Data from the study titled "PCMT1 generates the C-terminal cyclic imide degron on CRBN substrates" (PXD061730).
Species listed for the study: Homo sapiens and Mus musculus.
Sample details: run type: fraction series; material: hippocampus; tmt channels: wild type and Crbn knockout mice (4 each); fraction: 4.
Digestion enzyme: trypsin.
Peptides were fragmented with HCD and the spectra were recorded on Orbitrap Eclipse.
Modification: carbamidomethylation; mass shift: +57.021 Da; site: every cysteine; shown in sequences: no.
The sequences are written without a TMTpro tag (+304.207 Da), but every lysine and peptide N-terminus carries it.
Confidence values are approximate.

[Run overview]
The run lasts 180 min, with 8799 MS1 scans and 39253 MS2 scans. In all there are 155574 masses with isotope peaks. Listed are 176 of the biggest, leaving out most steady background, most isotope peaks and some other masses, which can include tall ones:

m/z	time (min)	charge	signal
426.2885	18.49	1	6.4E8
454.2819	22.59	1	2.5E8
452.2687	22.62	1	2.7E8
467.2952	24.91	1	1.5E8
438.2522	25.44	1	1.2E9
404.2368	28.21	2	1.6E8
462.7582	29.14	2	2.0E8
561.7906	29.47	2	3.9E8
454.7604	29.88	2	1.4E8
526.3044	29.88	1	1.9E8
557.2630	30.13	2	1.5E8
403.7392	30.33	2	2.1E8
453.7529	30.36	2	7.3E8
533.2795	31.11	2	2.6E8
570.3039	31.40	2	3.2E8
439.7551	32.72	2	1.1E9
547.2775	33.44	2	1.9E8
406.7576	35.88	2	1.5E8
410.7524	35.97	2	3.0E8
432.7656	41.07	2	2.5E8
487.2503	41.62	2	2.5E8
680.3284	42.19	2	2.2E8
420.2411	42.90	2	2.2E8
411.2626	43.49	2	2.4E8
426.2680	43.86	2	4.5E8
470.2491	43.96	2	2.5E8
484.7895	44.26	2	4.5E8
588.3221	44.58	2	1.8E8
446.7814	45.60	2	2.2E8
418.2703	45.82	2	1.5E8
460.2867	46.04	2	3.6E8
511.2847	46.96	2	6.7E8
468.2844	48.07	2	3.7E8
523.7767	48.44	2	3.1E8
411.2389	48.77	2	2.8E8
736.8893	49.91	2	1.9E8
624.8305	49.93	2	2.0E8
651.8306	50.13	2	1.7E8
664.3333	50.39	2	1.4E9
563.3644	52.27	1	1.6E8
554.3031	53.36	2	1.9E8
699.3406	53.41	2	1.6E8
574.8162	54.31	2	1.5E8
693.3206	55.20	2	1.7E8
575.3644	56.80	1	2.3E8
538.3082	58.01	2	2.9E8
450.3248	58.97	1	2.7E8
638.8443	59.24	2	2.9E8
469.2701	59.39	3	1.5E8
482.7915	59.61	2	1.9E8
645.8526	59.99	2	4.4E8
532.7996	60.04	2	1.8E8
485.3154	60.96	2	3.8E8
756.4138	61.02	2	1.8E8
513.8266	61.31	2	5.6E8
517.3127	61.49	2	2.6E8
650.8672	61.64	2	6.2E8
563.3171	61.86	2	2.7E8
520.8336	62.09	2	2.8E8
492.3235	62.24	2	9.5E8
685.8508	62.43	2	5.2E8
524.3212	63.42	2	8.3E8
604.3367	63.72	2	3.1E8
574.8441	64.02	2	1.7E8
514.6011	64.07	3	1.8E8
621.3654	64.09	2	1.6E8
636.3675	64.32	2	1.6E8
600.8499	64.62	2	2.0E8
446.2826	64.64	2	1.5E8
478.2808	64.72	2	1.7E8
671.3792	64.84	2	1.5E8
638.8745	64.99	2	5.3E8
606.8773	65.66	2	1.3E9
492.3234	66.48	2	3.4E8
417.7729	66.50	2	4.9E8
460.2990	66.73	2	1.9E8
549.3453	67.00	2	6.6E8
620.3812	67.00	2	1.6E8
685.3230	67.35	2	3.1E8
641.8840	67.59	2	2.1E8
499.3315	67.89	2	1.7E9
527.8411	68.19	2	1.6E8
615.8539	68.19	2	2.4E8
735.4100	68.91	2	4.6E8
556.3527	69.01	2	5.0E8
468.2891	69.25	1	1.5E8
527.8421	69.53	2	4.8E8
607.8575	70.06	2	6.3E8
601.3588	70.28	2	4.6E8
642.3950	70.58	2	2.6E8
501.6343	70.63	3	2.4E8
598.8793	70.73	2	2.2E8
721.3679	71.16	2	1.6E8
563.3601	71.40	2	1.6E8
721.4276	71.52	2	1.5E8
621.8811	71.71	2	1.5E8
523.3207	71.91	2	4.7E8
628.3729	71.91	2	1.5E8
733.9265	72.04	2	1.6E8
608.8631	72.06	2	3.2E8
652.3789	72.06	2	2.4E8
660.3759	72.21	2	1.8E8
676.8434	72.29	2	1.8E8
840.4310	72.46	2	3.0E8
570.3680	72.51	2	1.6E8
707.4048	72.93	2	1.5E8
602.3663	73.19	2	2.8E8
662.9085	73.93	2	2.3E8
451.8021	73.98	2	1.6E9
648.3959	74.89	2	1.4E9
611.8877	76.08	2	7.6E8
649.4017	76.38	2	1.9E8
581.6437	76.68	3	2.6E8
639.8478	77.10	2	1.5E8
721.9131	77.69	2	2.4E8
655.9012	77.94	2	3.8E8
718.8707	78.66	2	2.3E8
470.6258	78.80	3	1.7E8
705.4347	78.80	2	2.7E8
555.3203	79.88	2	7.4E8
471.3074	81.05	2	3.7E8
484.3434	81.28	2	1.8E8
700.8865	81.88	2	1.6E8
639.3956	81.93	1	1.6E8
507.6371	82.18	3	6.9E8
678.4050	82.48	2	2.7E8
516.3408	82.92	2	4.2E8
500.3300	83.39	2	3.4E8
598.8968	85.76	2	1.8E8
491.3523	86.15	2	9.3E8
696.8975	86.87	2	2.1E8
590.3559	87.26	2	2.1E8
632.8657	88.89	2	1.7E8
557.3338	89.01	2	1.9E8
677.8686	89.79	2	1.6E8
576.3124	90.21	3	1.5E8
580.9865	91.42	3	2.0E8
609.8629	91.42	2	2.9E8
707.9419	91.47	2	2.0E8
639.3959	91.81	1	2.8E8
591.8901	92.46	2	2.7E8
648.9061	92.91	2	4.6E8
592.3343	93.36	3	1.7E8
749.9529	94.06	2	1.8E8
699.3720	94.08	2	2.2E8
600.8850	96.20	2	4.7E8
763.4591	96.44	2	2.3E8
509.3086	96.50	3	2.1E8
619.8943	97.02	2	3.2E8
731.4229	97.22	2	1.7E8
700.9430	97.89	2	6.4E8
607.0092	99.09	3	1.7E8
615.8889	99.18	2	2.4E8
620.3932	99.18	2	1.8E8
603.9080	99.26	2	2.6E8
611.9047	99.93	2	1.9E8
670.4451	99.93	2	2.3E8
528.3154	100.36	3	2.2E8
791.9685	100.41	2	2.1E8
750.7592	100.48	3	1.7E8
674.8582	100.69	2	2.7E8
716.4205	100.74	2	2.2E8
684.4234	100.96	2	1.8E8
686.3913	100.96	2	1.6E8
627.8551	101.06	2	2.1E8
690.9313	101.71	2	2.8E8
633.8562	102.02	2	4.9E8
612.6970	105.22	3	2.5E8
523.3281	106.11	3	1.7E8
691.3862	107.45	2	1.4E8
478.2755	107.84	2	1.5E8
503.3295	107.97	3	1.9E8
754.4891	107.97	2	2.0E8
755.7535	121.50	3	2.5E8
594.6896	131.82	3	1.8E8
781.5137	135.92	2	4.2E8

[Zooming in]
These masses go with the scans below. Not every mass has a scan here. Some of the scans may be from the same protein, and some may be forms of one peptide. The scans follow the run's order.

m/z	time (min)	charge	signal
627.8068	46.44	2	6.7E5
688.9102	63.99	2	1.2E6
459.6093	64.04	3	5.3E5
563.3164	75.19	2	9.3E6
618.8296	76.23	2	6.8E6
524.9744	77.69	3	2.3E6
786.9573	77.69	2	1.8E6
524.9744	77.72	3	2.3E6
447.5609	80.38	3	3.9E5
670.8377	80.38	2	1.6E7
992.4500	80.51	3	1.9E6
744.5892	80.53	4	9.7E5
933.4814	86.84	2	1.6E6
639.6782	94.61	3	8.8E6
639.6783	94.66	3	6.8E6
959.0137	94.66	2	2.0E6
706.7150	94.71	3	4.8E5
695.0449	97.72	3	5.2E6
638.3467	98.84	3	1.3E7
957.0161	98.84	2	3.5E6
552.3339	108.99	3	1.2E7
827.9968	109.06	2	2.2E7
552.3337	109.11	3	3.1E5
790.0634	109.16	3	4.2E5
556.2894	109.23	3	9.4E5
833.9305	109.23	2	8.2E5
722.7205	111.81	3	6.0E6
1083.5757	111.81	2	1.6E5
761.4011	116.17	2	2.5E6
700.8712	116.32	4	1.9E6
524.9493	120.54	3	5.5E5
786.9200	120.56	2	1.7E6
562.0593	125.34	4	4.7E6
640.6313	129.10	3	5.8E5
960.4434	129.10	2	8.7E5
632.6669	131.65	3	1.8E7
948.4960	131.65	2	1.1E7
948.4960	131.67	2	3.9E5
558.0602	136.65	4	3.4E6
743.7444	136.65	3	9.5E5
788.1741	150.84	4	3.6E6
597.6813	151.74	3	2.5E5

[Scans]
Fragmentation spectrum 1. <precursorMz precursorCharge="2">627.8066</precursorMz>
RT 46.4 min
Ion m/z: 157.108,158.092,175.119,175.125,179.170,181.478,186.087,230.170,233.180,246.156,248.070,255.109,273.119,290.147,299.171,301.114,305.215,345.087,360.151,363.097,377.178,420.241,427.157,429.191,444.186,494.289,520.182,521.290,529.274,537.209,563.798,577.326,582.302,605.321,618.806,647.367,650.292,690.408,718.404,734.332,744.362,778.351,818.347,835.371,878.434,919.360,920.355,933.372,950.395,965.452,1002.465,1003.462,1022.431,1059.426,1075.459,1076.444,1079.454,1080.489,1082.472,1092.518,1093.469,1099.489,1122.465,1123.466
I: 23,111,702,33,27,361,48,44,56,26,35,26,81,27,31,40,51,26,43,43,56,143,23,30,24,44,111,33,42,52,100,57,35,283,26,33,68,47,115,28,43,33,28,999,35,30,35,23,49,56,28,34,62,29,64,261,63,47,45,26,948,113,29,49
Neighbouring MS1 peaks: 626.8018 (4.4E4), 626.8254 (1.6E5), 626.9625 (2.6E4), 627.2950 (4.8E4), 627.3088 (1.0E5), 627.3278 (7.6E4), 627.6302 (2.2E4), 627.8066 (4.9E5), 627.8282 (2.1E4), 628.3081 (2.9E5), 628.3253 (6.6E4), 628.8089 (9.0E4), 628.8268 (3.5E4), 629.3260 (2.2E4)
Matches:
1) DGQICSDR (confidence 99%)
Protein: Integrin beta-5 (Itgb5, O70309)
Peak identities: y7 (835.371) | y1 (175.119) | b3 (605.321) | b1 (420.241) | b4 (718.404) | y4-NH3 (520.182) | y1-NH3 (158.092) | y2-NH3 (273.119) | y5 (650.292) | a3 (577.326) | y3 (377.178) | y4 (537.209) | whole tag (305.215) | int GQ (186.087) | a4 (690.408) | b7 (1080.489) | y3-NH3 (360.151) | int CSD (363.097) | b5 (878.434) | int CS (248.070) | y6 (778.351) | int GQI (299.171) | y7-NH3 (818.347) | y2 (290.147) | parent-H2O²⁺ (618.806) | int CSD-H2O (345.087) | y1-H2O (157.108)

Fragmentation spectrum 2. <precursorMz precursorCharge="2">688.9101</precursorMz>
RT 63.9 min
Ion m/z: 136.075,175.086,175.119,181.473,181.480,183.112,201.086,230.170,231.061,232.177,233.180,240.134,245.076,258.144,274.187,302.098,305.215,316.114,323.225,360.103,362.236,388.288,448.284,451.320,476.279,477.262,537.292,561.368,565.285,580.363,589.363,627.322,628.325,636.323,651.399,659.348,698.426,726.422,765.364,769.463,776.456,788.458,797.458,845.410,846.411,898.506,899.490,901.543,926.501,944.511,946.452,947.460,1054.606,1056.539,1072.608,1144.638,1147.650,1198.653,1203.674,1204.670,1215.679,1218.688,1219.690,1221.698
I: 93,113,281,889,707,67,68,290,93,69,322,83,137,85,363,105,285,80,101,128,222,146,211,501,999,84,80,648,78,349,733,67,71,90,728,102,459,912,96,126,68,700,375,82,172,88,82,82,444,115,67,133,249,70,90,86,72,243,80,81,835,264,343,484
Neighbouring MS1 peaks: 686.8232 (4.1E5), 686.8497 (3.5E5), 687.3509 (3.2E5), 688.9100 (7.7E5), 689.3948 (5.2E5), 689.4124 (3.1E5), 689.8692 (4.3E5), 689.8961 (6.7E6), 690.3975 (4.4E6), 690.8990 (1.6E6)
Matches:
1) GNIHAEK (confidence 99%)
Protein: Spectrin beta chain (Sptbn2, Q68FG2)
Peak identities: b2 (476.279) | b4 (726.422) | b3 (589.363) | y3 (651.399) | y4 (788.458) | a3 (561.368) | y1 (451.320) | a4 (698.426) | b6 (926.501) | b5 (797.458) | y2 (580.363) | whole tag (305.215) | b1 (362.236) | a2 (448.284) | a5 (769.463) | a6 (898.506) | y5 (901.543) | int AE (201.086)

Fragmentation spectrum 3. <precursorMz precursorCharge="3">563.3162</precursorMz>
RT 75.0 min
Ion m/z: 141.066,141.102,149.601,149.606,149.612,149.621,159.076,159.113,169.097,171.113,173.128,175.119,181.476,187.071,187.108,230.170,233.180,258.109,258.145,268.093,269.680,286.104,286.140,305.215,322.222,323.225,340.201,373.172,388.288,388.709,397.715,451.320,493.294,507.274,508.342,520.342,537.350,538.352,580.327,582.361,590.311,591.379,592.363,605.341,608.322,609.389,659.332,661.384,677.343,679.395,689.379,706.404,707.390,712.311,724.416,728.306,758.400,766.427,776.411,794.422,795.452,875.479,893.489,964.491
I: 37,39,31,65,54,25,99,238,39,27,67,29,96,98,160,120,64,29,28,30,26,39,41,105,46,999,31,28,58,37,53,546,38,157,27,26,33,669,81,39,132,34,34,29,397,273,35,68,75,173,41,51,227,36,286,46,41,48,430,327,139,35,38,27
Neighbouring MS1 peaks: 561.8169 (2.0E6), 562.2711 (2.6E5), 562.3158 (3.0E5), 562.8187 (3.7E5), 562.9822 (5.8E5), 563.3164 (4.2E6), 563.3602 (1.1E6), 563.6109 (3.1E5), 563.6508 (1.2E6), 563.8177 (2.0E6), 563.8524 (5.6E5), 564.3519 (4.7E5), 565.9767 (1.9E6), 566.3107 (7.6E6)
Matches:
1) DSTVSVADASK (confidence 99%)
Protein: Actin-related protein 2/3 complex subunit 1A (Arpc1a, Q9R0Q6)
Peak identities: y2 (538.352) | y1 (451.320) | b5-H2O (776.411) | b3 (608.322) | b5 (794.422) | y4 (724.416) | y3 (609.389) | int VS-CO (159.113) | b4 (707.390) | a4 (679.395) | int VS (187.108) | b2 (507.274) | y5 (795.452) | b3-H2O (590.311) | whole tag (305.215) | int AS (159.076) | int AD (187.071) | a3 (580.327) | y4-H2O (706.404) | a5 (766.427) | b4-H2O (689.379) | int VAD (286.140) | int VS-H2O (169.097) | b6 (893.489) | int AS-H2O (141.066) | b6-H2O (875.479) | y3-NH3 (592.363) | y3-H2O (591.379) | int ADA (258.109) | int SVA (258.145) | int SVAD (373.172) | int VA (171.113) | y2²⁺ (269.680) | y2-H2O (520.342)

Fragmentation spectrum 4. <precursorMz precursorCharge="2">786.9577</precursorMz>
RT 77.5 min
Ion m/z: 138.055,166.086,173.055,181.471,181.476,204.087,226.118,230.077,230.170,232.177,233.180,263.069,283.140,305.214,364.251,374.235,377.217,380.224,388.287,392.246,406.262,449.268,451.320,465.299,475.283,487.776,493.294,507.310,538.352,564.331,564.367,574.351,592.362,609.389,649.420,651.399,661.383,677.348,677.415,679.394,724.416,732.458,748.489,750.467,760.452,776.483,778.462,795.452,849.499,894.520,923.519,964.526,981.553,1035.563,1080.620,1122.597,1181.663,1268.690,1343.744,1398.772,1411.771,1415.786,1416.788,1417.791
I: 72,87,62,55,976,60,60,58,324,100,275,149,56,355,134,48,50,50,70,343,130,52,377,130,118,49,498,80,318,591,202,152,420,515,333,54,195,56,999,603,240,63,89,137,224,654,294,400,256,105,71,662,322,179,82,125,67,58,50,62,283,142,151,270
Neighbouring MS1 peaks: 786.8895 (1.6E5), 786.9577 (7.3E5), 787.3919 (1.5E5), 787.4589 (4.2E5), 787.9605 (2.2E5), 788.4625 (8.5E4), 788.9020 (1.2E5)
Relative to scan 3, the neutral mass is about 115.03 Da lighter. Recurring here: scan 3's y1, y2, y3, y4 and y5. Shifted by that mass: scan 3's b2 to 392.246 (b1 here), b3 to 493.294 (b2 here), b4 to 592.362 (b3 here), b5 to 679.394 (b4 here), b6 to 778.462 (b5 here).
Matches:
1) STVSVADASK (confidence 99%)
Protein: Actin-related protein 2/3 complex subunit 1A (Arpc1a, Q9R0Q6)
Peak identities: b7 (964.526) | b4 (679.394) | y3 (609.389) | b2 (493.294) | b3 (592.362) | y5 (795.452) | y1 (451.320) | whole tag (305.214) | b1 (392.246) | y7 (981.553) | y2 (538.352) | b5 (778.462) | b6 (849.499) | y4 (724.416) | b5-H2O (760.452) | a3 (564.367) | b4-H2O (661.383) | b8 (1035.563) | b3-H2O (574.351) | a5 (750.467) | a1 (364.251) | a2 (465.299) | b9 (1122.597) | b2-H2O (475.283) | y6 (894.520) | y8 (1080.620) | y9 (1181.663) | a4 (651.399)

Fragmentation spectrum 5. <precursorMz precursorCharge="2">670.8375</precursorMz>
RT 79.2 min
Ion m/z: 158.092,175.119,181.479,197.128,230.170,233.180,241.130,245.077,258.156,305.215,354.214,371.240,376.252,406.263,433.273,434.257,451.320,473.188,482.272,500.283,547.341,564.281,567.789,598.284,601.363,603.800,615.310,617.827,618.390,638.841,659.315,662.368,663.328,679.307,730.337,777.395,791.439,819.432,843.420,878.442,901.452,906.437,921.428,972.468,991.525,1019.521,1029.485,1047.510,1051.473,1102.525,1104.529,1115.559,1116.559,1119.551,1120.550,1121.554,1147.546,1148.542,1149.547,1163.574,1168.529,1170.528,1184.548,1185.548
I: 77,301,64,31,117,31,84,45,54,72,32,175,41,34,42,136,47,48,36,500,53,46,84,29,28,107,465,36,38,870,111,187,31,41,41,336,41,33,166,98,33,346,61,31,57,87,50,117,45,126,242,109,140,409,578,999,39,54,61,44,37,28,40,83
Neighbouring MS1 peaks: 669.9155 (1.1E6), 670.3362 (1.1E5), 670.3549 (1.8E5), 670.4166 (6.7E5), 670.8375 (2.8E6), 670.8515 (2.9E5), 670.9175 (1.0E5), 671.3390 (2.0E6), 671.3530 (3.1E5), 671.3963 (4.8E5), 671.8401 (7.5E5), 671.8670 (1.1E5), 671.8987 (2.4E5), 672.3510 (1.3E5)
Matches:
1) ELDDELM[+15.9949]R (confidence 99%)
Protein: Ketimine reductase mu-crystallin (Crym, O54983)
Peak identities: parent-CH4SO²⁺ (638.841) | y4-CH4SO (500.283) | y5-CH4SO (615.310) | b5 (906.437) | b4 (777.395) | y1 (175.119) | b3 (662.368) | y3-CH4SO (371.240) | y7-CH4SO (843.420) | b1 (434.257) | a5 (878.442) | b6 (1019.521) | y1-NH3 (158.092) | whole tag (305.215) | b7-H2O isotope (1149.547) | a6 (991.525) | b7-H2O (1148.542) | y2-CH4SO (258.156) | b2 (547.341) | y4 (564.281) | y5 (679.307) | y6-CH4SO (730.337) | a1 (406.263)

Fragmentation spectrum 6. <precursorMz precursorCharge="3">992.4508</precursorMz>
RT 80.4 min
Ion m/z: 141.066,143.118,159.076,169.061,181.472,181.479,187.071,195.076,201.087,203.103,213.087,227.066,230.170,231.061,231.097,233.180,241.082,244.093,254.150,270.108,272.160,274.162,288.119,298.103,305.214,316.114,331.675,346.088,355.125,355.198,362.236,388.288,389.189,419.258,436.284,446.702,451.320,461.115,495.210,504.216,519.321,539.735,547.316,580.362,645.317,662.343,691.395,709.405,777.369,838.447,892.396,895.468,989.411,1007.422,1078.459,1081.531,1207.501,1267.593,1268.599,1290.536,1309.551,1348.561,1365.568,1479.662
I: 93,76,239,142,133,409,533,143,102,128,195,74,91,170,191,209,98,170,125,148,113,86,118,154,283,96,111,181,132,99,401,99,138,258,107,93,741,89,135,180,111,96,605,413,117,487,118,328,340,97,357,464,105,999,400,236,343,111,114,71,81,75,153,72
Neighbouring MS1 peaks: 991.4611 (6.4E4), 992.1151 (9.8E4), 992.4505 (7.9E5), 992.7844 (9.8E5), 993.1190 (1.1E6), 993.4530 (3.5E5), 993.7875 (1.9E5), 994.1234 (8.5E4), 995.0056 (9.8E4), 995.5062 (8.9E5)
Matches:
1) GGQDDDDAETGLTEGEGEGEEEK (confidence 99%)
Protein: Synaptotagmin-2 (Syt2, P46097)
Peak identities: b7 (1007.422) | y1 (451.320) | b3 (547.316) | int DA (187.071) | b4 (662.343) | y5 (895.468) | y2 (580.362) | b1 (362.236) | b8 (1078.459) | b6 (892.396) | b9 (1207.501) | b5 (777.369) | y3 (709.405) | whole tag (305.214) | b2 (419.258) | int TG (159.076) | y7 (1081.531) | int ET-H2O (213.087) | int ET (231.097) | int DDD (346.088) | int DD (231.061) | int QD (244.093) | int DAE-H2O (298.103) | b11 (1365.568) | int ETG-H2O (270.108) | int ET-CO (203.103) | int TGL-H2O (254.150) | int ETG (288.119) | y3-H2O (691.395) | b4-NH3 (645.317) | y9 isotope (1268.599) | int TGL (272.160) | y9 (1267.593) | a3 (519.321) | b7-H2O (989.411) | int AE (201.087) | y4 (838.447) | int DAE (316.114) | int TG-H2O (141.066) | int DDDD (461.115) | b10-H2O (1290.536)

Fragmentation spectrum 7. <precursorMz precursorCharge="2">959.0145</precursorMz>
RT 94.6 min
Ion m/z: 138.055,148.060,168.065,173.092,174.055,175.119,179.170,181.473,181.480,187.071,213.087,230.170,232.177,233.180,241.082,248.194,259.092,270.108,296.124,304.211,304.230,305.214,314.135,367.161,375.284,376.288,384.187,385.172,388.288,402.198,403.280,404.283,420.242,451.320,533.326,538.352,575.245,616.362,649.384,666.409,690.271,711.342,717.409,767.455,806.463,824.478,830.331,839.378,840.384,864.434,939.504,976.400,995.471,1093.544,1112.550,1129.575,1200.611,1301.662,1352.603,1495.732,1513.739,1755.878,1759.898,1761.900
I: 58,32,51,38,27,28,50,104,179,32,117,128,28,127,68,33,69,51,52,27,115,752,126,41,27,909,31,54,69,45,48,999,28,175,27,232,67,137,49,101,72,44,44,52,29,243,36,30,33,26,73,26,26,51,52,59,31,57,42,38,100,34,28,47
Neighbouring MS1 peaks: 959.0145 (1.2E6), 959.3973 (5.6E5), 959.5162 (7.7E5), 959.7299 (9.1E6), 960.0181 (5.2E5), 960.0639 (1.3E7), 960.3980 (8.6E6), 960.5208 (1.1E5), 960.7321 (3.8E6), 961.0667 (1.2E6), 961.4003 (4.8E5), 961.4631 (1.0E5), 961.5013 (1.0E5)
Matches:
1) VPDTAW[+3.9949]DGTQSK (confidence 90%)
Protein: Spectrin beta chain (Sptbn2, Q68FG2)
Peak identities: b1 (404.283) | a1 (376.288) | whole tag (305.214) | y5 (824.478) | y2 (538.352) | y1 (451.320) | b3 (616.362) | int PDT (314.135) | int PD (213.087) | y3 (666.409) | y11 (1513.739) | y6 (939.504) | int PDTAW[+3.9949]D (690.271) | int PDTAW[+3.9949] (575.245) | y7 (1129.575) | y9 (1301.662) | int PDTA (385.172) | y7-NH3 (1112.550) | int PDT-H2O (296.124) | y4 (767.455) | b7 (1093.544) | y3-NH3 (649.384) | b4 (717.409) | int TA (173.092) | y11-H2O (1495.732) | y8 (1200.611) | y5-H2O (806.463)

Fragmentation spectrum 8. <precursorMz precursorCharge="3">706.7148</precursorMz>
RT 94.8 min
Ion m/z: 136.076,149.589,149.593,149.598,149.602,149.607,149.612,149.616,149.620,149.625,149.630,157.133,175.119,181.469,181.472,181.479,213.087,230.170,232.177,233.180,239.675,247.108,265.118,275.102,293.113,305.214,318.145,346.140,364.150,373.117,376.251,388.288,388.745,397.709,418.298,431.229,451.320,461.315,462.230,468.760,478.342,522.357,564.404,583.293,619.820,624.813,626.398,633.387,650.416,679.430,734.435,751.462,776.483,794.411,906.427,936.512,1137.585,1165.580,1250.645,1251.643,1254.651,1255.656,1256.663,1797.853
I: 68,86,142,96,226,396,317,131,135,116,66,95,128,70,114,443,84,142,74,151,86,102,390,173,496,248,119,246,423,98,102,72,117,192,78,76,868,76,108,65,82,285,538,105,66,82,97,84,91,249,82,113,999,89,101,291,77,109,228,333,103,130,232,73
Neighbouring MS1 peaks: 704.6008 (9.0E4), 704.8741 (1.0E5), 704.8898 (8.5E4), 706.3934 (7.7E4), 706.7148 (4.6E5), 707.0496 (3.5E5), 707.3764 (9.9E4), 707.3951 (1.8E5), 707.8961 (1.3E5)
Matches:
1) RW[+31.9898]DELETTTQAK (confidence 90%)
Protein: Spectrin beta chain (Sptbn2, Q68FG2)
Peak identities: y1 (451.320) | y2 (522.357) | whole tag (305.214) | b3²⁺ (397.709) | y4 (751.462) | b6 (1165.580) | b4²⁺ (462.230) | b6²⁺ (583.293) | b4-NH3 (906.427) | y3 (650.416) | b3 (794.411) | y3-NH3 (633.387) | b7-H2O²⁺ (624.813) | y4-NH3 (734.435) | a6 (1137.585) | b1 (461.315)

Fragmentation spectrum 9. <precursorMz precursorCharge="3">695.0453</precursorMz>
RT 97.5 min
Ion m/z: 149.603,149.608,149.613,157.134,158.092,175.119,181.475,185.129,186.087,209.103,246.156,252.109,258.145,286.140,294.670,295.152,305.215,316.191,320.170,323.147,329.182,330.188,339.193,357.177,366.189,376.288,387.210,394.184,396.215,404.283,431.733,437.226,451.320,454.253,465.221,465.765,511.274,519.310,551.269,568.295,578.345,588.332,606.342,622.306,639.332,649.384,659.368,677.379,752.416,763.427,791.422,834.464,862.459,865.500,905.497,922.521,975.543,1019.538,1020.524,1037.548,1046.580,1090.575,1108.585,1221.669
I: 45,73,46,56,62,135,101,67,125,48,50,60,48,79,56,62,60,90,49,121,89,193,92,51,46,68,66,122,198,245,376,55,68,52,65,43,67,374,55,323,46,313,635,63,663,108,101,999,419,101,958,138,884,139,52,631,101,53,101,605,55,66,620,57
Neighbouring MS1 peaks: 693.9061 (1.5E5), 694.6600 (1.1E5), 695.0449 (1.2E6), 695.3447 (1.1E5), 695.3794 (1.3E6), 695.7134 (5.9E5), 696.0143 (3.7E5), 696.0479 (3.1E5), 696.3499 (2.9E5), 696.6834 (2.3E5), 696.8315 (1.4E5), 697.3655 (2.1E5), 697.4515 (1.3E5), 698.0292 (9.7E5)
Matches:
1) VDSANALAN[+0.9840]GLIAGGHAAR (confidence 99%)
Protein: Spectrin beta chain (Sptbn2, Q68FG2)
Peak identities: b4 (677.379) | b5 (791.422) | b6 (862.459) | y7 (639.332) | b3 (606.342) | y10 (922.521) | y12 (1108.585) | y11 (1037.548) | y8 (752.416) | b2 (519.310) | y6 (568.295) | b3-H2O (588.332) | b1 (404.283) | y9 (865.500) | a6 (834.464) | y1 (175.119) | int AN (186.087) | int AGGH (323.147) | a4 (649.384) | a5 (763.427) | b7 (975.543) | b4-H2O (659.368) | y11-NH3 (1020.524) | int N[+0.9840]GL (286.140) | a1 (376.288) | int AL (185.129) | y5 (511.274) | y7-NH3 (622.306) | y1-NH3 (158.092) | int GGH (252.109) | whole tag (305.215) | y13 (1221.669) | int AL-CO (157.134) | y4-NH3 (437.226) | y6-NH3 (551.269) | b8 (1046.580) | y10-NH3 (905.497) | y4 (454.253) | int LAN[+0.9840]G (357.177) | y2 (246.156) | y7²⁺ (320.170) | int HA (209.103) | a3 (578.345)

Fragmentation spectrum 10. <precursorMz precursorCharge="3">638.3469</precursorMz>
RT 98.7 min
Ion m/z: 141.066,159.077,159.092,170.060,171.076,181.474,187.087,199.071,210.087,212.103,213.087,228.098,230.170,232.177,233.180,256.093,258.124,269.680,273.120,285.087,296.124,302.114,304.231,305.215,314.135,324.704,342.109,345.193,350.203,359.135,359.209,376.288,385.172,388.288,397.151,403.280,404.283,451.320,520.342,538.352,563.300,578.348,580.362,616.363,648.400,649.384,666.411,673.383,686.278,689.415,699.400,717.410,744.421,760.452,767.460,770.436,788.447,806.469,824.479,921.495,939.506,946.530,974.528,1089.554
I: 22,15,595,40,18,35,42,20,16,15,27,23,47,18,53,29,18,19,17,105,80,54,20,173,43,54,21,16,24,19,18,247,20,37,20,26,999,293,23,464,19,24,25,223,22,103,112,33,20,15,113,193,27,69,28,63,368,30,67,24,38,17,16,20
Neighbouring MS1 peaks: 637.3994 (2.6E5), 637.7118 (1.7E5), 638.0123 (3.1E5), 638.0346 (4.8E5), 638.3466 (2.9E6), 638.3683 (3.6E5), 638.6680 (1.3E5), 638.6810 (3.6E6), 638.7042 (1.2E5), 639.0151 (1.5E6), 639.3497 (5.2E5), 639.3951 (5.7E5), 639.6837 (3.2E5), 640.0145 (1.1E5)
Relative to scan 7, this peptide measures about 4.00 Da lighter. Shared peaks include that scan's b3, b4, y1, y2, y3, y4, y5 and y6. Shifted by that mass: that scan's b7 to 1089.554.
Matches:
1) VPDTAWDGTQSK (confidence 99%)
Protein: Spectrin beta chain (Sptbn2, Q68FG2)
Peak identities: b1 (404.283) | Imm-W (159.092) | y2 (538.352) | b5 (788.447) | y1 (451.320) | a1 (376.288) | b3 (616.363) | b4 (717.410) | whole tag (305.215) | b4-H2O (699.400) | y3 (666.411) | y3-NH3 (649.384) | int PDT-H2O (296.124) | a5 (760.452) | y5 (824.479) | b5-H2O (770.436) | y3-H2O²⁺ (324.704) | int WD (302.114) | int PDT (314.135) | y6 (939.506) | y5-H2O (806.469) | y4 (767.460) | int PD (213.087) | y6-H2O (921.495) | y2-H2O (520.342) | y3-H2O (648.400) | int GT-H2O (141.066) | int PDTA (385.172) | b7 (1089.554) | int PDTAWD (686.278) | y7²⁺ (563.300) | int WDG (359.135) | y2²⁺ (269.680) | int AW (258.124) | a6 (946.530) | b6 (974.528) | a4 (689.415) | int GT (159.077)

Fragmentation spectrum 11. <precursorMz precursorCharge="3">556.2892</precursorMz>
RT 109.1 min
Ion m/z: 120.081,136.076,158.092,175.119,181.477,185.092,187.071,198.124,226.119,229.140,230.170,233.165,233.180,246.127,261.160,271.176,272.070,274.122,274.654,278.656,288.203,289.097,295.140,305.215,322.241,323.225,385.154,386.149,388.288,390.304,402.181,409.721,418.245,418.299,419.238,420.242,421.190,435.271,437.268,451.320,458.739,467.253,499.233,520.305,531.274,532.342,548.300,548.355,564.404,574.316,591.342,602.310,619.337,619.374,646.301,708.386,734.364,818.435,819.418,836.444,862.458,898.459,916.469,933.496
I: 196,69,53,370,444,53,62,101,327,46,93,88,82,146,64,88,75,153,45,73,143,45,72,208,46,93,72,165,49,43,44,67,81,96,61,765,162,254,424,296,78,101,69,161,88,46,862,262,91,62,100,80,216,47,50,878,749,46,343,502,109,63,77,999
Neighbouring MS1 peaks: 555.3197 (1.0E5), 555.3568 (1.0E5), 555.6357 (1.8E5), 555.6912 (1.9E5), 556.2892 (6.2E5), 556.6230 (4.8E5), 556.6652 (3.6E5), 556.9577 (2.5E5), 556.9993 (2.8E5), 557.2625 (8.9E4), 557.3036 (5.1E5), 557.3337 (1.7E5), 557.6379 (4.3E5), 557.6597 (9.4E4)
Matches:
1) DQADPQCLFLR (confidence 99%)
Protein: Spectrin beta chain (Sptbn2, Q68FG2)
Peak identities: y7 (933.496) | y5 (708.386) | b2 (548.300) | b1 (420.242) | b4 (734.364) | y6 (836.444) | y1 (175.119) | y6-NH3 (819.418) | int PQ (226.119) | y4 (548.355) | y3 (435.271) | b3 (619.337) | whole tag (305.215) | Imm-F (120.081) | int PQC (386.149) | int CLF (421.190) | a2 (520.305) | int CL (274.122) | int CL-CO (246.127) | y2 (288.203) | y7²⁺ (467.253) | int PQ-CO (198.124) | a3 (591.342) | b2-NH3 (531.274) | int LF-CO (233.165) | y2-NH3 (271.176) | y3-NH3 (418.245) | b3-NH3 (602.310) | y7-NH3²⁺ (458.739) | y7-NH3 (916.469) | int PQCL (499.233) | int LF (261.160) | int AD (187.071) | y1-NH3 (158.092) | int PQCLF (646.301) | int QC (289.097) | int QCL (402.181)

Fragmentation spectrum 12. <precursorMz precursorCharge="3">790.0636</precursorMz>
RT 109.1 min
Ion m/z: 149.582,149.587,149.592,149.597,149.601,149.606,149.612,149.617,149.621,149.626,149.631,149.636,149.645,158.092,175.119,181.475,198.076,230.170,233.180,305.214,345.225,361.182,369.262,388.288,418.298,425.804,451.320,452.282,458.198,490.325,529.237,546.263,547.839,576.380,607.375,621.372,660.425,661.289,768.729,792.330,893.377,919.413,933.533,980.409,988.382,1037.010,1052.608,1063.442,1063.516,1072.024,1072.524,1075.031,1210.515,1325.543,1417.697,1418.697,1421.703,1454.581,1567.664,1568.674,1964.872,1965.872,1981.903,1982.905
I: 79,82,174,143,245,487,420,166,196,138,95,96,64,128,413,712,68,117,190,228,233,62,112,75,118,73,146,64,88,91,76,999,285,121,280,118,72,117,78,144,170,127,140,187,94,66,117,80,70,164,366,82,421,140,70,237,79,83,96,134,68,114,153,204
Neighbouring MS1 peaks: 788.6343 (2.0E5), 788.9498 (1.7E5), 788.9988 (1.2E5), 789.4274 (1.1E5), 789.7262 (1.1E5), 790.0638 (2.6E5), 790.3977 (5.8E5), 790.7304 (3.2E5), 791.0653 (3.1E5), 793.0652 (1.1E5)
Matches:
1) KLEDFM[+15.9949]STMDANGER (confidence 99%)
Protein: Spectrin beta chain (Sptbn2, Q68FG2)
Peak identities: y5 (546.263) | y11-CH4SO (1210.515) | y1 (175.119) | b4²⁺ (547.839) | whole tag (305.214) | y9 (980.409) | y8 (893.377) | y7 (792.330) | y12-CH4SO (1325.543) | y14-CH4SO isotope (1568.674) | y1-NH3 (158.092) | b5²⁺ (621.372) | y6 (661.289) | b1²⁺ (369.262) | y14-CH4SO (1567.664) | b3²⁺ (490.325) | y4-NH3 (458.198) | y13-CH4SO (1454.581) | y10-CH4SO (1063.442) | parent-CH4SO³⁺ (768.729) | y5-NH3 (529.237) | b2²⁺ (425.804) | y3 (361.182)

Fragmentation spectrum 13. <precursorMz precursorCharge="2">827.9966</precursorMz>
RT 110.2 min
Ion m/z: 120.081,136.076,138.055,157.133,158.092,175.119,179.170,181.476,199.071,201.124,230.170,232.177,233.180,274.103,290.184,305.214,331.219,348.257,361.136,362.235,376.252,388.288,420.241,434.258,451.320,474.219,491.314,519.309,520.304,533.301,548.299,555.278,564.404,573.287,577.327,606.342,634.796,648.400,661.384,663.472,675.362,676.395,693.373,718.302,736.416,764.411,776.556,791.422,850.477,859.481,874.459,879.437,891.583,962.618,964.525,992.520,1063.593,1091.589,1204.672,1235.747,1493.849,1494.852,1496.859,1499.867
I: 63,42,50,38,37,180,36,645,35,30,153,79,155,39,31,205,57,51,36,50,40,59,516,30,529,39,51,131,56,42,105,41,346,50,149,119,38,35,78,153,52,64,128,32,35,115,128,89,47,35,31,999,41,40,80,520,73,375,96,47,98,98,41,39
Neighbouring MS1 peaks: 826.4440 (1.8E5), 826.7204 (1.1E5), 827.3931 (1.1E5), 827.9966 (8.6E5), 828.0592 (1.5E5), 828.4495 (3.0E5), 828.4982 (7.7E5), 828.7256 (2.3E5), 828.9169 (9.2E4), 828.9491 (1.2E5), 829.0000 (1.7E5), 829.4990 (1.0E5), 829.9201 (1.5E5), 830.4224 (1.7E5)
Matches:
1) DVSSADLVIK (confidence 99%)
Protein: Spectrin beta chain (Sptbn2, Q68FG2)
Peak identities: b6 (879.437) | y1 (451.320) | b7 (992.520) | b1 (420.241) | b8 (1091.589) | y2 (564.404) | whole tag (305.214) | y3 (663.472) | b2 (519.309) | y4 (776.556) | b4 (693.373) | b3 (606.342) | b5 (764.411) | b9 (1204.672) | a7 (964.525) | a8 (1063.593) | b4-H2O (675.362) | a2 (491.314) | y9 (1235.747) | y5 (891.583) | y6 (962.618) | int SAD (274.103) | int SSAD (361.136) | a5 (736.416)

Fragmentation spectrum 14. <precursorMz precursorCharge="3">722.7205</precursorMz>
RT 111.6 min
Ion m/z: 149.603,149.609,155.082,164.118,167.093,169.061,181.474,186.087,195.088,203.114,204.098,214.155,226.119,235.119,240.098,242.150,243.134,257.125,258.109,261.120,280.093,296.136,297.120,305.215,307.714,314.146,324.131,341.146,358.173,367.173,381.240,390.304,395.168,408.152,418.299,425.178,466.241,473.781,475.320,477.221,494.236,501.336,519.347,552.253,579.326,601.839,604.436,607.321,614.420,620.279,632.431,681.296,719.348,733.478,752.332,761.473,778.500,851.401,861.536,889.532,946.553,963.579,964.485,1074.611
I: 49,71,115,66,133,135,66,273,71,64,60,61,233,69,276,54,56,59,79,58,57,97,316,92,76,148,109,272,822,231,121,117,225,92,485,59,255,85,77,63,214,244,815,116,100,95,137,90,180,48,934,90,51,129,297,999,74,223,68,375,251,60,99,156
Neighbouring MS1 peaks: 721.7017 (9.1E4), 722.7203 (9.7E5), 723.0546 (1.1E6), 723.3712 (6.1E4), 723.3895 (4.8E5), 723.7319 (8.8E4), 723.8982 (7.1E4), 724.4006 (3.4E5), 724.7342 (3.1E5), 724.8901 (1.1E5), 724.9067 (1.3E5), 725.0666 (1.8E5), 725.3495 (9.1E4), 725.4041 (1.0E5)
Matches:
1) LTLEQGQQLVAEGHPGAN (confidence 99%)
Protein: Spectrin beta chain (Sptbn2, Q68FG2)
Peak identities: b4 (761.473) | b3 (632.431) | y4 (358.173) | b2 (519.347) | b1 (418.299) | b5 (889.532) | y8 (752.332) | int EQ-H2O (240.098) | y2-H2O (186.087) | b6 (946.553) | b2-H2O (501.336) | int PGA (226.119) | int AEGH (395.168) | y9 (851.401) | b3-H2O (614.420) | b7 (1074.611) | int QGQ (314.146) | a3 (604.436) | int GH-CO (167.093) | a4 (733.478) | a1 (390.304) | y6 (552.253) | int PG (155.082) | int EGH (324.131) | y10 (964.485) | whole tag (305.215) | y7 (681.296) | int EQ (258.109) | int GH (195.088) | int HP (235.119) | a5 (861.536) | int QL-CO (214.155) | y2 (204.098) | int QQ (257.125) | y3 (261.120) | int LE (243.134) | int QL (242.150)

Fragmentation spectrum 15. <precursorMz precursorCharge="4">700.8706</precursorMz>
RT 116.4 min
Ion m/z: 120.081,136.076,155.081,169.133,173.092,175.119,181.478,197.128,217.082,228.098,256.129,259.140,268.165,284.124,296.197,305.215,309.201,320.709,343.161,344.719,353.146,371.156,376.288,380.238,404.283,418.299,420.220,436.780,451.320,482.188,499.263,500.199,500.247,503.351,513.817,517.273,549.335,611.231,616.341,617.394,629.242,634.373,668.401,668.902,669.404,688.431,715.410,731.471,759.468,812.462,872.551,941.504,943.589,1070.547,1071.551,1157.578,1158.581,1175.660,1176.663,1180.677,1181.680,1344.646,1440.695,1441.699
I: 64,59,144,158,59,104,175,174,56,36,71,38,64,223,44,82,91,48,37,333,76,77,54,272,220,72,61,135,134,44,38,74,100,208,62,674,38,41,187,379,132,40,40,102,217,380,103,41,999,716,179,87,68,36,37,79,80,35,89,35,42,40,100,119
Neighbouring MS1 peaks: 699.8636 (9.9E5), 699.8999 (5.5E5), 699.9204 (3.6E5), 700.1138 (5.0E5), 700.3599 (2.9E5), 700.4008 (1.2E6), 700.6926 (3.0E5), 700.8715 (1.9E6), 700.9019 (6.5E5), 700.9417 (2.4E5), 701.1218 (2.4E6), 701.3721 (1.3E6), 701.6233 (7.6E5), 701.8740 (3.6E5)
Matches:
1) VVNAAIATASSAPGESEEPVVPSASR (confidence 99%)
Protein: Spectrin beta chain (Sptbn2, Q68FG2)
Peak identities: b5 (759.468) | y8 (812.462) | y5 (517.273) | b4 (688.431) | b3 (617.394) | int PGE (284.124) | b1 (404.283) | b2 (503.351) | y6 (616.341) | b6 (872.551) | int PV (197.128) | int PV-CO (169.133) | int PG (155.081) | int PGESEE (629.242) | y14 isotope (1441.699) | y1 (175.119) | y7 (715.410) | y5-NH3 (500.247) | y14 (1440.695) | y9 (941.504) | whole tag (305.215) | y11 isotope (1158.581) | y11 (1157.578) | int PGES (371.156) | int PGESE (500.199) | int SAP (256.129) | b7 (943.589) | y4 (420.220) | int AT (173.092) | int ES (217.082) | a1 (376.288) | int PVV (296.197) | a5 (731.471) | y5²⁺ (259.140) | y5-H2O (499.263) | y10 isotope (1071.551) | int SSAP (343.161) | y10 (1070.547)

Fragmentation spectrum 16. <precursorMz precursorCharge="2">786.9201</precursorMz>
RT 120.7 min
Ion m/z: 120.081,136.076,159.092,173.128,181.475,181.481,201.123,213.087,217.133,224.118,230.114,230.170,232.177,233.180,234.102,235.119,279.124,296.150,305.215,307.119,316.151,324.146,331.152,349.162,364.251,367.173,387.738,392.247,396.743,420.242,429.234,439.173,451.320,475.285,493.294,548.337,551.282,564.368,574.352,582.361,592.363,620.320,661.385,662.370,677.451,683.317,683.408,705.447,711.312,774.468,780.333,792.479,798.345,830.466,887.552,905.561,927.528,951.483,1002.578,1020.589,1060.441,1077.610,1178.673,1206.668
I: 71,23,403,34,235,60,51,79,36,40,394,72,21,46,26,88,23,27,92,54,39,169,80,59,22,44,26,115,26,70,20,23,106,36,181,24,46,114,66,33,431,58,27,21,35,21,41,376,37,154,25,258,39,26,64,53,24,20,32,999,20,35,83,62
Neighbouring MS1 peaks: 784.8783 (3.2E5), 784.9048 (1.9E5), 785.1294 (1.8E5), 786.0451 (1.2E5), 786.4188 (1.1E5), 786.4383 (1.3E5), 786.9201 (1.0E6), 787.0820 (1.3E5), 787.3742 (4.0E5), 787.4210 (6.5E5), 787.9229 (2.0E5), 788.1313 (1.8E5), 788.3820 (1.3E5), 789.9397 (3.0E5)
Matches:
1) STVLSLDWHPN (confidence 99%)
Protein: Actin-related protein 2/3 complex subunit 1A (Arpc1a, Q9R0Q6) (or a close relative)
Peak identities: b7 (1020.589) | b3 (592.363) | Imm-W (159.092) | y2 (230.114) | b4 (705.447) | b5 (792.479) | b2 (493.294) | int WH (324.146) | b5-H2O (774.468) | b1 (392.247) | a3 (564.368) | whole tag (305.215) | int HP (235.119) | a8 (1178.673) | y2-NH3 (213.087) | b3-H2O (574.352) | b6-H2O (887.552) | b8 (1206.668) | y3-H2O (349.162) | b6 (905.561) | int TV (201.123) | y3 (367.173) | int SLD (316.151) | b2-H2O (475.285) | a4 (677.451) | int TV-CO (173.128) | b7-H2O (1002.578) | int WH-CO (296.150) | int DWH (439.173) | a1 (364.251) | int LSLD (429.234)

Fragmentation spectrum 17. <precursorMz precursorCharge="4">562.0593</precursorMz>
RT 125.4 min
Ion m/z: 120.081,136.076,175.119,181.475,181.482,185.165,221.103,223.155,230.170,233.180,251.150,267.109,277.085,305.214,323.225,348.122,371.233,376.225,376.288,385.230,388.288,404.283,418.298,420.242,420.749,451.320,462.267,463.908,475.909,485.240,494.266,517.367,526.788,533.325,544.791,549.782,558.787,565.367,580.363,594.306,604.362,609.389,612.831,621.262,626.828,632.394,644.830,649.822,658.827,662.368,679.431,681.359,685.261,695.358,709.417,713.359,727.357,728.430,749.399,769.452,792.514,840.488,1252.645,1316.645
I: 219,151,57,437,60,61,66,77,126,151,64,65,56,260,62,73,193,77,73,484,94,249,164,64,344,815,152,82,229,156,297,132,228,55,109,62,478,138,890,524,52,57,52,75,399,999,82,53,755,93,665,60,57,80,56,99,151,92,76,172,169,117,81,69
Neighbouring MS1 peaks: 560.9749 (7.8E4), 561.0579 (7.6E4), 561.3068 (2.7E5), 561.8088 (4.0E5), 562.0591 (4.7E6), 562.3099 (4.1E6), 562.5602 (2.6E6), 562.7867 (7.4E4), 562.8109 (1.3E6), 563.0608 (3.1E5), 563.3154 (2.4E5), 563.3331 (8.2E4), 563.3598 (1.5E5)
Matches:
1) VLDHAM[+15.9949]EAEHLVEK (confidence 99%)
Protein: Spectrin beta chain (Sptbn2, Q68FG2)
Peak identities: b3 (632.394) | y2 (580.363) | y1 (451.320) | b9²⁺ (658.827) | y3 (679.431) | b8²⁺ (594.306) | b4²⁺ (385.230) | b7²⁺ (558.787) | b5²⁺ (420.749) | b6²⁺ (494.266) | whole tag (305.214) | b1 (404.283) | b4 (769.452) | y4 (792.514) | b10³⁺ (485.240) | b10²⁺ (727.357) | b2 (517.367) | b5 (840.488) | b9-CH4SO (1252.645) | int HL-CO (223.155) | b4-H2O²⁺ (376.225) | int AM[+15.9949]E (348.122) | a1 (376.288) | b9 (1316.645) | int EH (267.109) | int HL (251.150) | b7-H2O²⁺ (549.782) | int M[+15.9949]E (277.085) | b9-H2O²⁺ (649.822)

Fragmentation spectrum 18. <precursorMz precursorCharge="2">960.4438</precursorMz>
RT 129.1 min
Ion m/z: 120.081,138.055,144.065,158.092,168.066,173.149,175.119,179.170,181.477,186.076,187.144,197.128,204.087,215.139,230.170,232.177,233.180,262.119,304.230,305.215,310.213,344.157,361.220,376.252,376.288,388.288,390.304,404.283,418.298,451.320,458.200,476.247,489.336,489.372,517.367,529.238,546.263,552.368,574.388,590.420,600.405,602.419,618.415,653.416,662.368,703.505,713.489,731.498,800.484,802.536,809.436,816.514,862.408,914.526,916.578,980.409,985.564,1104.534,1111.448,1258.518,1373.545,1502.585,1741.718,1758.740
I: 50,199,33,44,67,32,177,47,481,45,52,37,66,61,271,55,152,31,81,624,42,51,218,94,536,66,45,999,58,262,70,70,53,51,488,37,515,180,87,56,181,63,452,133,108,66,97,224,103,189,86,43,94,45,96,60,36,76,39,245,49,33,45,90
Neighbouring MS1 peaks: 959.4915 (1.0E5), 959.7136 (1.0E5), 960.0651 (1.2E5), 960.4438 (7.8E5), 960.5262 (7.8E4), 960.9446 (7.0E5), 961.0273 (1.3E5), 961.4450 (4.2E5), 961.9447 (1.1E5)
Compared with scan 12, this peptide measures about 448.30 Da lighter. Recurring here: that scan's y1, y5 and y9.
Matches:
1) LEDFMSTMDANGER (confidence 99%)
Protein: Spectrin beta chain (Sptbn2, Q68FG2)
Peak identities: whole tag (305.215) | y5 (546.263) | y11 (1258.518) | y1 (175.119) | b3 (662.368) | b4 (809.436) | y4-NH3 (458.200) | y9 (980.409) | b1 (418.298) | y3-NH3 (344.157) | Imm-F (120.081) | y12 (1373.545) | a1 (390.304) | y1-NH3 (158.092) | y10 (1111.448) | y5-NH3 (529.238) | y13 (1502.585)
Looks chimeric with: AILVDLEPGTMDSVR, charge 2, m/z 960.53; its peaks: y3 (361.220) | y4 (476.247) | b2 (489.336) | b3 (602.419) | b5 (816.514) | y8 (862.408) | y10 (1104.534)

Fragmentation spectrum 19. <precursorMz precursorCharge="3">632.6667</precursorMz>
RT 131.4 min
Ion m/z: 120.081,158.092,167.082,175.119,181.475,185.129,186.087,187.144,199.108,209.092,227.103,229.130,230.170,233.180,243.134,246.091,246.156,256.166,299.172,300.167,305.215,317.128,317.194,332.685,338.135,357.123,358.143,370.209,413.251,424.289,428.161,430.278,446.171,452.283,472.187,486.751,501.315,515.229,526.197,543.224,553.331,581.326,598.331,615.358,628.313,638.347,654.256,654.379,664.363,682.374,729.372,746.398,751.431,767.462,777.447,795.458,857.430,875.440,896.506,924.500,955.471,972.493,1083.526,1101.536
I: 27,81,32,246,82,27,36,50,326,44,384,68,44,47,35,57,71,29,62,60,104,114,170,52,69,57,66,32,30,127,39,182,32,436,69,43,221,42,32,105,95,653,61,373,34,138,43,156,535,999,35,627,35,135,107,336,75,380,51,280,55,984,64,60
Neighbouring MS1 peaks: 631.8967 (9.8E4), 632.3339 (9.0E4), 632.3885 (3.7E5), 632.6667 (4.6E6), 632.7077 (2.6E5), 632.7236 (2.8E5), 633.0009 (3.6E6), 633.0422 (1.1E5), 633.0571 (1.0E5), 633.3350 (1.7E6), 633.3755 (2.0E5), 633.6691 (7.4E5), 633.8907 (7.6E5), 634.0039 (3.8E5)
Matches:
1) FETLEPEMNALAAR (confidence 99%)
Protein: Spectrin beta chain (Sptbn2, Q68FG2)
Peak identities: b3 (682.374) | y9 (972.493) | b2 (581.326) | y7 (746.398) | b3-H2O (664.363) | b1 (452.283) | int EP (227.103) | y8 (875.440) | y6 (615.358) | b4 (795.458) | int EP-CO (199.108) | b5 (924.500) | y1 (175.119) | y5 (501.315) | y4 (430.278) | y3 (317.194) | a3 (654.379) | a4 (767.462) | a1 (424.289) | int MNA (317.128) | b4-H2O (777.447) | int PEMNA (543.224) | whole tag (305.215) | a2 (553.331) | y1-NH3 (158.092) | y8-H2O (857.430) | y2 (246.156) | int PEMN (472.187) | y2-NH3 (229.130) | int PEM (358.143) | y10-H2O (1083.526) | int NAL (299.172) | y6-NH3 (598.331) | y3-NH3 (300.167) | y10 (1101.536) | int MN (246.091) | y9-NH3 (955.471) | a5 (896.506) | int EP-H2O (209.092) | y9²⁺ (486.751) | int NA (186.087) | int LE (243.134) | y7-NH3 (729.372) | int EMNA (446.171) | int NALA (370.209) | y4-NH3 (413.251) | int ALA (256.166) | int AL (185.129) | Imm-F (120.081)

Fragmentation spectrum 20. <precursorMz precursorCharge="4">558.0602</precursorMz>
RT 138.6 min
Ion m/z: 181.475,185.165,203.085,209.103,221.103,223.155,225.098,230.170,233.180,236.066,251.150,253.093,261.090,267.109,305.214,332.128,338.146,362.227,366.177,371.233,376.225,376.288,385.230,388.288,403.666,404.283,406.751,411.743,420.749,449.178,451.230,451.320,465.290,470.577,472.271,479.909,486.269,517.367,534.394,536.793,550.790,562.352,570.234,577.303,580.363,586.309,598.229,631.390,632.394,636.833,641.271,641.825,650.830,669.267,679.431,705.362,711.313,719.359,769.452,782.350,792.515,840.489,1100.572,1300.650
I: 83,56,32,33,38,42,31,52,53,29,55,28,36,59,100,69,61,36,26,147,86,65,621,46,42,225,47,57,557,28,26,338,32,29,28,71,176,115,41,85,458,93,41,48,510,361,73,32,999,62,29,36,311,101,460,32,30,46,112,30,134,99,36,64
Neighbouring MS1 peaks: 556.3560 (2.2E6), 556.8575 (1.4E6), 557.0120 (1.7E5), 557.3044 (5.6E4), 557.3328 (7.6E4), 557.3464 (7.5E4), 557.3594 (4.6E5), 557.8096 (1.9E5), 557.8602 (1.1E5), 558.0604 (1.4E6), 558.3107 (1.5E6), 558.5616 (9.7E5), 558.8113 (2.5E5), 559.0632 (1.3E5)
Relative to scan 17, this peptide measures about 16.00 Da lighter. The peaks in common include that scan's b4, b4²⁺, b5, b5²⁺, y1, y2, y3 and y4. Moved by the same mass, divided by the ion's charge: scan 17's b6²⁺ to 486.269, b7²⁺ to 550.790, b8²⁺ to 586.309, b9 to 1300.650, b9²⁺ to 650.830.
Matches:
1) VLDHAMEAEHLVEK (confidence 99%)
Protein: Spectrin beta chain (Sptbn2, Q68FG2)
Peak identities: b3 (632.394) | b4²⁺ (385.230) | b5²⁺ (420.749) | y2 (580.363) | y3 (679.431) | b7²⁺ (550.790) | b8²⁺ (586.309) | y1 (451.320) | b9²⁺ (650.830) | b1 (404.283) | b6²⁺ (486.269) | y4 (792.515) | b2 (517.367) | b4 (769.452) | whole tag (305.214) | b5 (840.489) | y2-H2O (562.352) | b4-H2O²⁺ (376.225) | b10³⁺ (479.909) | int AME (332.128) | a1 (376.288) | b9 (1300.650) | int AEH (338.146) | int EH (267.109) | b5-H2O²⁺ (411.743) | int HL (251.150) | b8-H2O²⁺ (577.303) | b10²⁺ (719.359) | int HL-CO (223.155) | int ME (261.090) | b9-H2O²⁺ (641.825) | b7 (1100.572) | int HA (209.103) | y5²⁺ (465.290) | int AM (203.085) | int DH-CO (225.098) | int DH (253.093) | int LDH (366.177) | int AEHL (451.230)

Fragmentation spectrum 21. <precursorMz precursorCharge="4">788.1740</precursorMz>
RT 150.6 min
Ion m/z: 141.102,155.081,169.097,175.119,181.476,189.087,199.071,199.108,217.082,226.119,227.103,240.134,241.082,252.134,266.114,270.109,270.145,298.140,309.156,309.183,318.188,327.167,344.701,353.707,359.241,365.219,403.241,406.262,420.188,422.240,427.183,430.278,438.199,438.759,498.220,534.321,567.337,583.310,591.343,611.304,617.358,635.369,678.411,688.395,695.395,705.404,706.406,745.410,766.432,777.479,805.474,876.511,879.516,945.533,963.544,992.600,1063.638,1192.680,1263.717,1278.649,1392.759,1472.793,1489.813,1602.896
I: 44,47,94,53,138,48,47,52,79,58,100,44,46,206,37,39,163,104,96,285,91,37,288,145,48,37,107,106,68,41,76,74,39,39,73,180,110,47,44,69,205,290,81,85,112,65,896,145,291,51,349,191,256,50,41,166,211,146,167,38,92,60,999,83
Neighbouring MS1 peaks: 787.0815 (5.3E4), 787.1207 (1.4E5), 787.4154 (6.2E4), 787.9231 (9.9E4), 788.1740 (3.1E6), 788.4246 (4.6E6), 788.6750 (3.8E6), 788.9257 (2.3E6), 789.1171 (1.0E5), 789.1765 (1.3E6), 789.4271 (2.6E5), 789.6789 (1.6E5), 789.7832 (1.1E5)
Matches:
1) TQTAVASEEGPATLPEAEALLAQHAALR (confidence 99%)
Protein: Spectrin beta chain (Sptbn2, Q68FG2)
Peak identities: y14 (1489.813) | b4 (706.406) | b5 (805.474) | y7 (766.432) | b3 (635.369) | y8 (879.516) | y10 (1063.638) | int PAT-H2O (252.134) | b3-H2O (617.358) | b6 (876.511) | b2 (534.321) | y12 (1263.717) | y9 (992.600) | int PAT (270.145) | y11 (1192.680) | y14²⁺ (745.410) | y6 (695.395) | y5 (567.337) | b1 (406.262) | int PEA (298.140) | int PE (227.103) | int PA (169.097) | y13 (1392.759) | b4-H2O (688.395) | y15 (1602.896) | a4 (678.411) | int SE (217.082) | int PEAE (427.183) | y4 (430.278) | int PEAEA (498.220) | int PEAEAL (611.304) | y14-NH3 (1472.793) | int GPA (226.119) | y1 (175.119) | int PE-CO (199.108) | a5 (777.479) | b7-H2O (945.533) | int SE-CO (189.087) | y3 (359.241) | int GP (155.081) | int SE-H2O (199.071) | int PA-CO (141.102) | b7 (963.544) | b10 (1278.649) | int GPAT (327.167)

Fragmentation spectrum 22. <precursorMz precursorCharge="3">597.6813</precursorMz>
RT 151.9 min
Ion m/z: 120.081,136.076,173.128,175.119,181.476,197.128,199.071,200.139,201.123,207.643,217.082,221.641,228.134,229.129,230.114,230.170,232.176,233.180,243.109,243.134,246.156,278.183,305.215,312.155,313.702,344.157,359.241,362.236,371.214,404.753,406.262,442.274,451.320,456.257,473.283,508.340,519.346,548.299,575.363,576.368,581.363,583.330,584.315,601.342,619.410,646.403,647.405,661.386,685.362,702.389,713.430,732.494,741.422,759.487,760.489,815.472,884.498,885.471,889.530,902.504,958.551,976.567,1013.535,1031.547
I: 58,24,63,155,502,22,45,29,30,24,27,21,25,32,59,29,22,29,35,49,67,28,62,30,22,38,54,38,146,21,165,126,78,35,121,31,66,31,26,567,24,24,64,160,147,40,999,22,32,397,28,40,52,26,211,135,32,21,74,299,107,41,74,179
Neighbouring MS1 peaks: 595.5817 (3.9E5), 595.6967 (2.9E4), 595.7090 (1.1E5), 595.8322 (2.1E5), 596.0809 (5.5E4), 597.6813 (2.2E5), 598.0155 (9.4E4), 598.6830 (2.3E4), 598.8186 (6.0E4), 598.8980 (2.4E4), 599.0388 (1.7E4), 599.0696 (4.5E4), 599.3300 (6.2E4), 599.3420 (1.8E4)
Matches:
1) TLGALESLTQNLAR (confidence 99%)
Protein: Matrilin-4 (Matn4, O89029)
Peak identities: b4 (647.405) | b3 (576.368) | y6 (702.389) | y8 (902.504) | b5 (760.489) | y9 (1031.547) | b1 (406.262) | y5 (601.342) | y1 (175.119) | a4 (619.410) | y7 (815.472) | y4 (473.283) | b7-H2O (958.551) | b6 (889.530) | y9-H2O (1013.535) | y2 (246.156) | b2 (519.346) | y5-NH3 (584.315) | int SL-CO (173.128) | whole tag (305.215) | int TQ (230.114) | y3 (359.241) | int LE (243.134) | int ES-H2O (199.071) | b7 (976.567) | a5 (732.494) | int TQN (344.157) | int QN (243.109) | y4-NH3 (456.257) | y8-H2O (884.498) | y2-NH3 (229.129) | y6-NH3 (685.362) | int SL (201.123) | int NL-CO (200.139) | int ES (217.082) | int NL (228.134) | y8-NH3 (885.471)

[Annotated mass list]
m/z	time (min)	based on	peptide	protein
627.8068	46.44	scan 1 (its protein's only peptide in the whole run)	DGQICSDR	Itgb5 (rests on one peptide)
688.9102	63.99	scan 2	GNIHAEK	Sptbn2
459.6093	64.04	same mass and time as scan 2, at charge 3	GNIHAEK	Sptbn2
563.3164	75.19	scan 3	DSTVSVADASK	Arpc1a
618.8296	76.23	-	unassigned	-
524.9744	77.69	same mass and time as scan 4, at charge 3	STVSVADASK	Arpc1a
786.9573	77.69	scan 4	STVSVADASK	Arpc1a
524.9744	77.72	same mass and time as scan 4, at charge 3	STVSVADASK	Arpc1a
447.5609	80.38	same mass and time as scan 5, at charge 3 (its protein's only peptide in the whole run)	ELDDELM[+15.9949]R	Crym (rests on one peptide)
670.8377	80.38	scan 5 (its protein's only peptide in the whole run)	ELDDELM[+15.9949]R	Crym (rests on one peptide)
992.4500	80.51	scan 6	GGQDDDDAETGLTEGEGEGEEEK	Syt2
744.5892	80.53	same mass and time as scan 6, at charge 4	GGQDDDDAETGLTEGEGEGEEEK	Syt2
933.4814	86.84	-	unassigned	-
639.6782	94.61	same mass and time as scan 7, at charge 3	VPDTAW[+3.9949]DGTQSK	Sptbn2
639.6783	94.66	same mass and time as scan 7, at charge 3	VPDTAW[+3.9949]DGTQSK	Sptbn2
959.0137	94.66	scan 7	VPDTAW[+3.9949]DGTQSK	Sptbn2
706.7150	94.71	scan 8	RW[+31.9898]DELETTTQAK	Sptbn2
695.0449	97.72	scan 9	VDSANALAN[+0.9840]GLIAGGHAAR	Sptbn2
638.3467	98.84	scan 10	VPDTAWDGTQSK	Sptbn2
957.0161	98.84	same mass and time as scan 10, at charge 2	VPDTAWDGTQSK	Sptbn2
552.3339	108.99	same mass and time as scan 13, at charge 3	DVSSADLVIK	Sptbn2
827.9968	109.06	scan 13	DVSSADLVIK	Sptbn2
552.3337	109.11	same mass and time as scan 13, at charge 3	DVSSADLVIK	Sptbn2
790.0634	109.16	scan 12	KLEDFM[+15.9949]STMDANGER	Sptbn2
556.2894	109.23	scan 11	DQADPQCLFLR	Sptbn2
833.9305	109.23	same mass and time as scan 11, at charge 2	DQADPQCLFLR	Sptbn2
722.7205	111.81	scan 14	LTLEQGQQLVAEGHPGAN	Sptbn2
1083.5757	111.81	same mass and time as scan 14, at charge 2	LTLEQGQQLVAEGHPGAN	Sptbn2
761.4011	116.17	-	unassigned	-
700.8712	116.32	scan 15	VVNAAIATASSAPGESEEPVVPSASR	Sptbn2
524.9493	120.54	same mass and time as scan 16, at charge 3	STVLSLDWHPN	Arpc1a (or a close relative)
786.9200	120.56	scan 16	STVLSLDWHPN	Arpc1a (or a close relative)
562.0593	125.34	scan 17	VLDHAM[+15.9949]EAEHLVEK	Sptbn2
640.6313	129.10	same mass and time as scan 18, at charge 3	LEDFMSTMDANGER	Sptbn2
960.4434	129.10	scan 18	LEDFMSTMDANGER	Sptbn2
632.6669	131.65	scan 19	FETLEPEMNALAAR	Sptbn2
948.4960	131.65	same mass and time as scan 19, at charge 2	FETLEPEMNALAAR	Sptbn2
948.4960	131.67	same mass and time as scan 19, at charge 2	FETLEPEMNALAAR	Sptbn2
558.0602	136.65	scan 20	VLDHAMEAEHLVEK	Sptbn2
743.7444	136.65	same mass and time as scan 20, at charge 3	VLDHAMEAEHLVEK	Sptbn2
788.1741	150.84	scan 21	TQTAVASEEGPATLPEAEALLAQHAALR	Sptbn2
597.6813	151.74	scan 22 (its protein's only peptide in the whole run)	TLGALESLTQNLAR	Matn4 (rests on one peptide)

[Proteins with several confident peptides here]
- Scans 2, 7, 8, 9, 10, 11, 12, 13, 14, 15, 17, 18, 19, 20 and 21: 13 peptides of Spectrin beta chain (Sptbn2, Q68FG2). These scans cover residues 296-309, 699-716, 894-907, 1084-1111, 1134-1144, 1213-1227, 1242-1248, 1364-1375, 1751-1769, 1938-1947, 2118-2129 and 2322-2347 of its 2388 residues.
- Scans 3, 4 and 16: 3 peptides of Actin-related protein 2/3 complex subunit 1A (Arpc1a, Q9R0Q6). These scans cover residues 143-153 and 225-235 of its 370 residues. 1 of the peptides could also come from a close relative.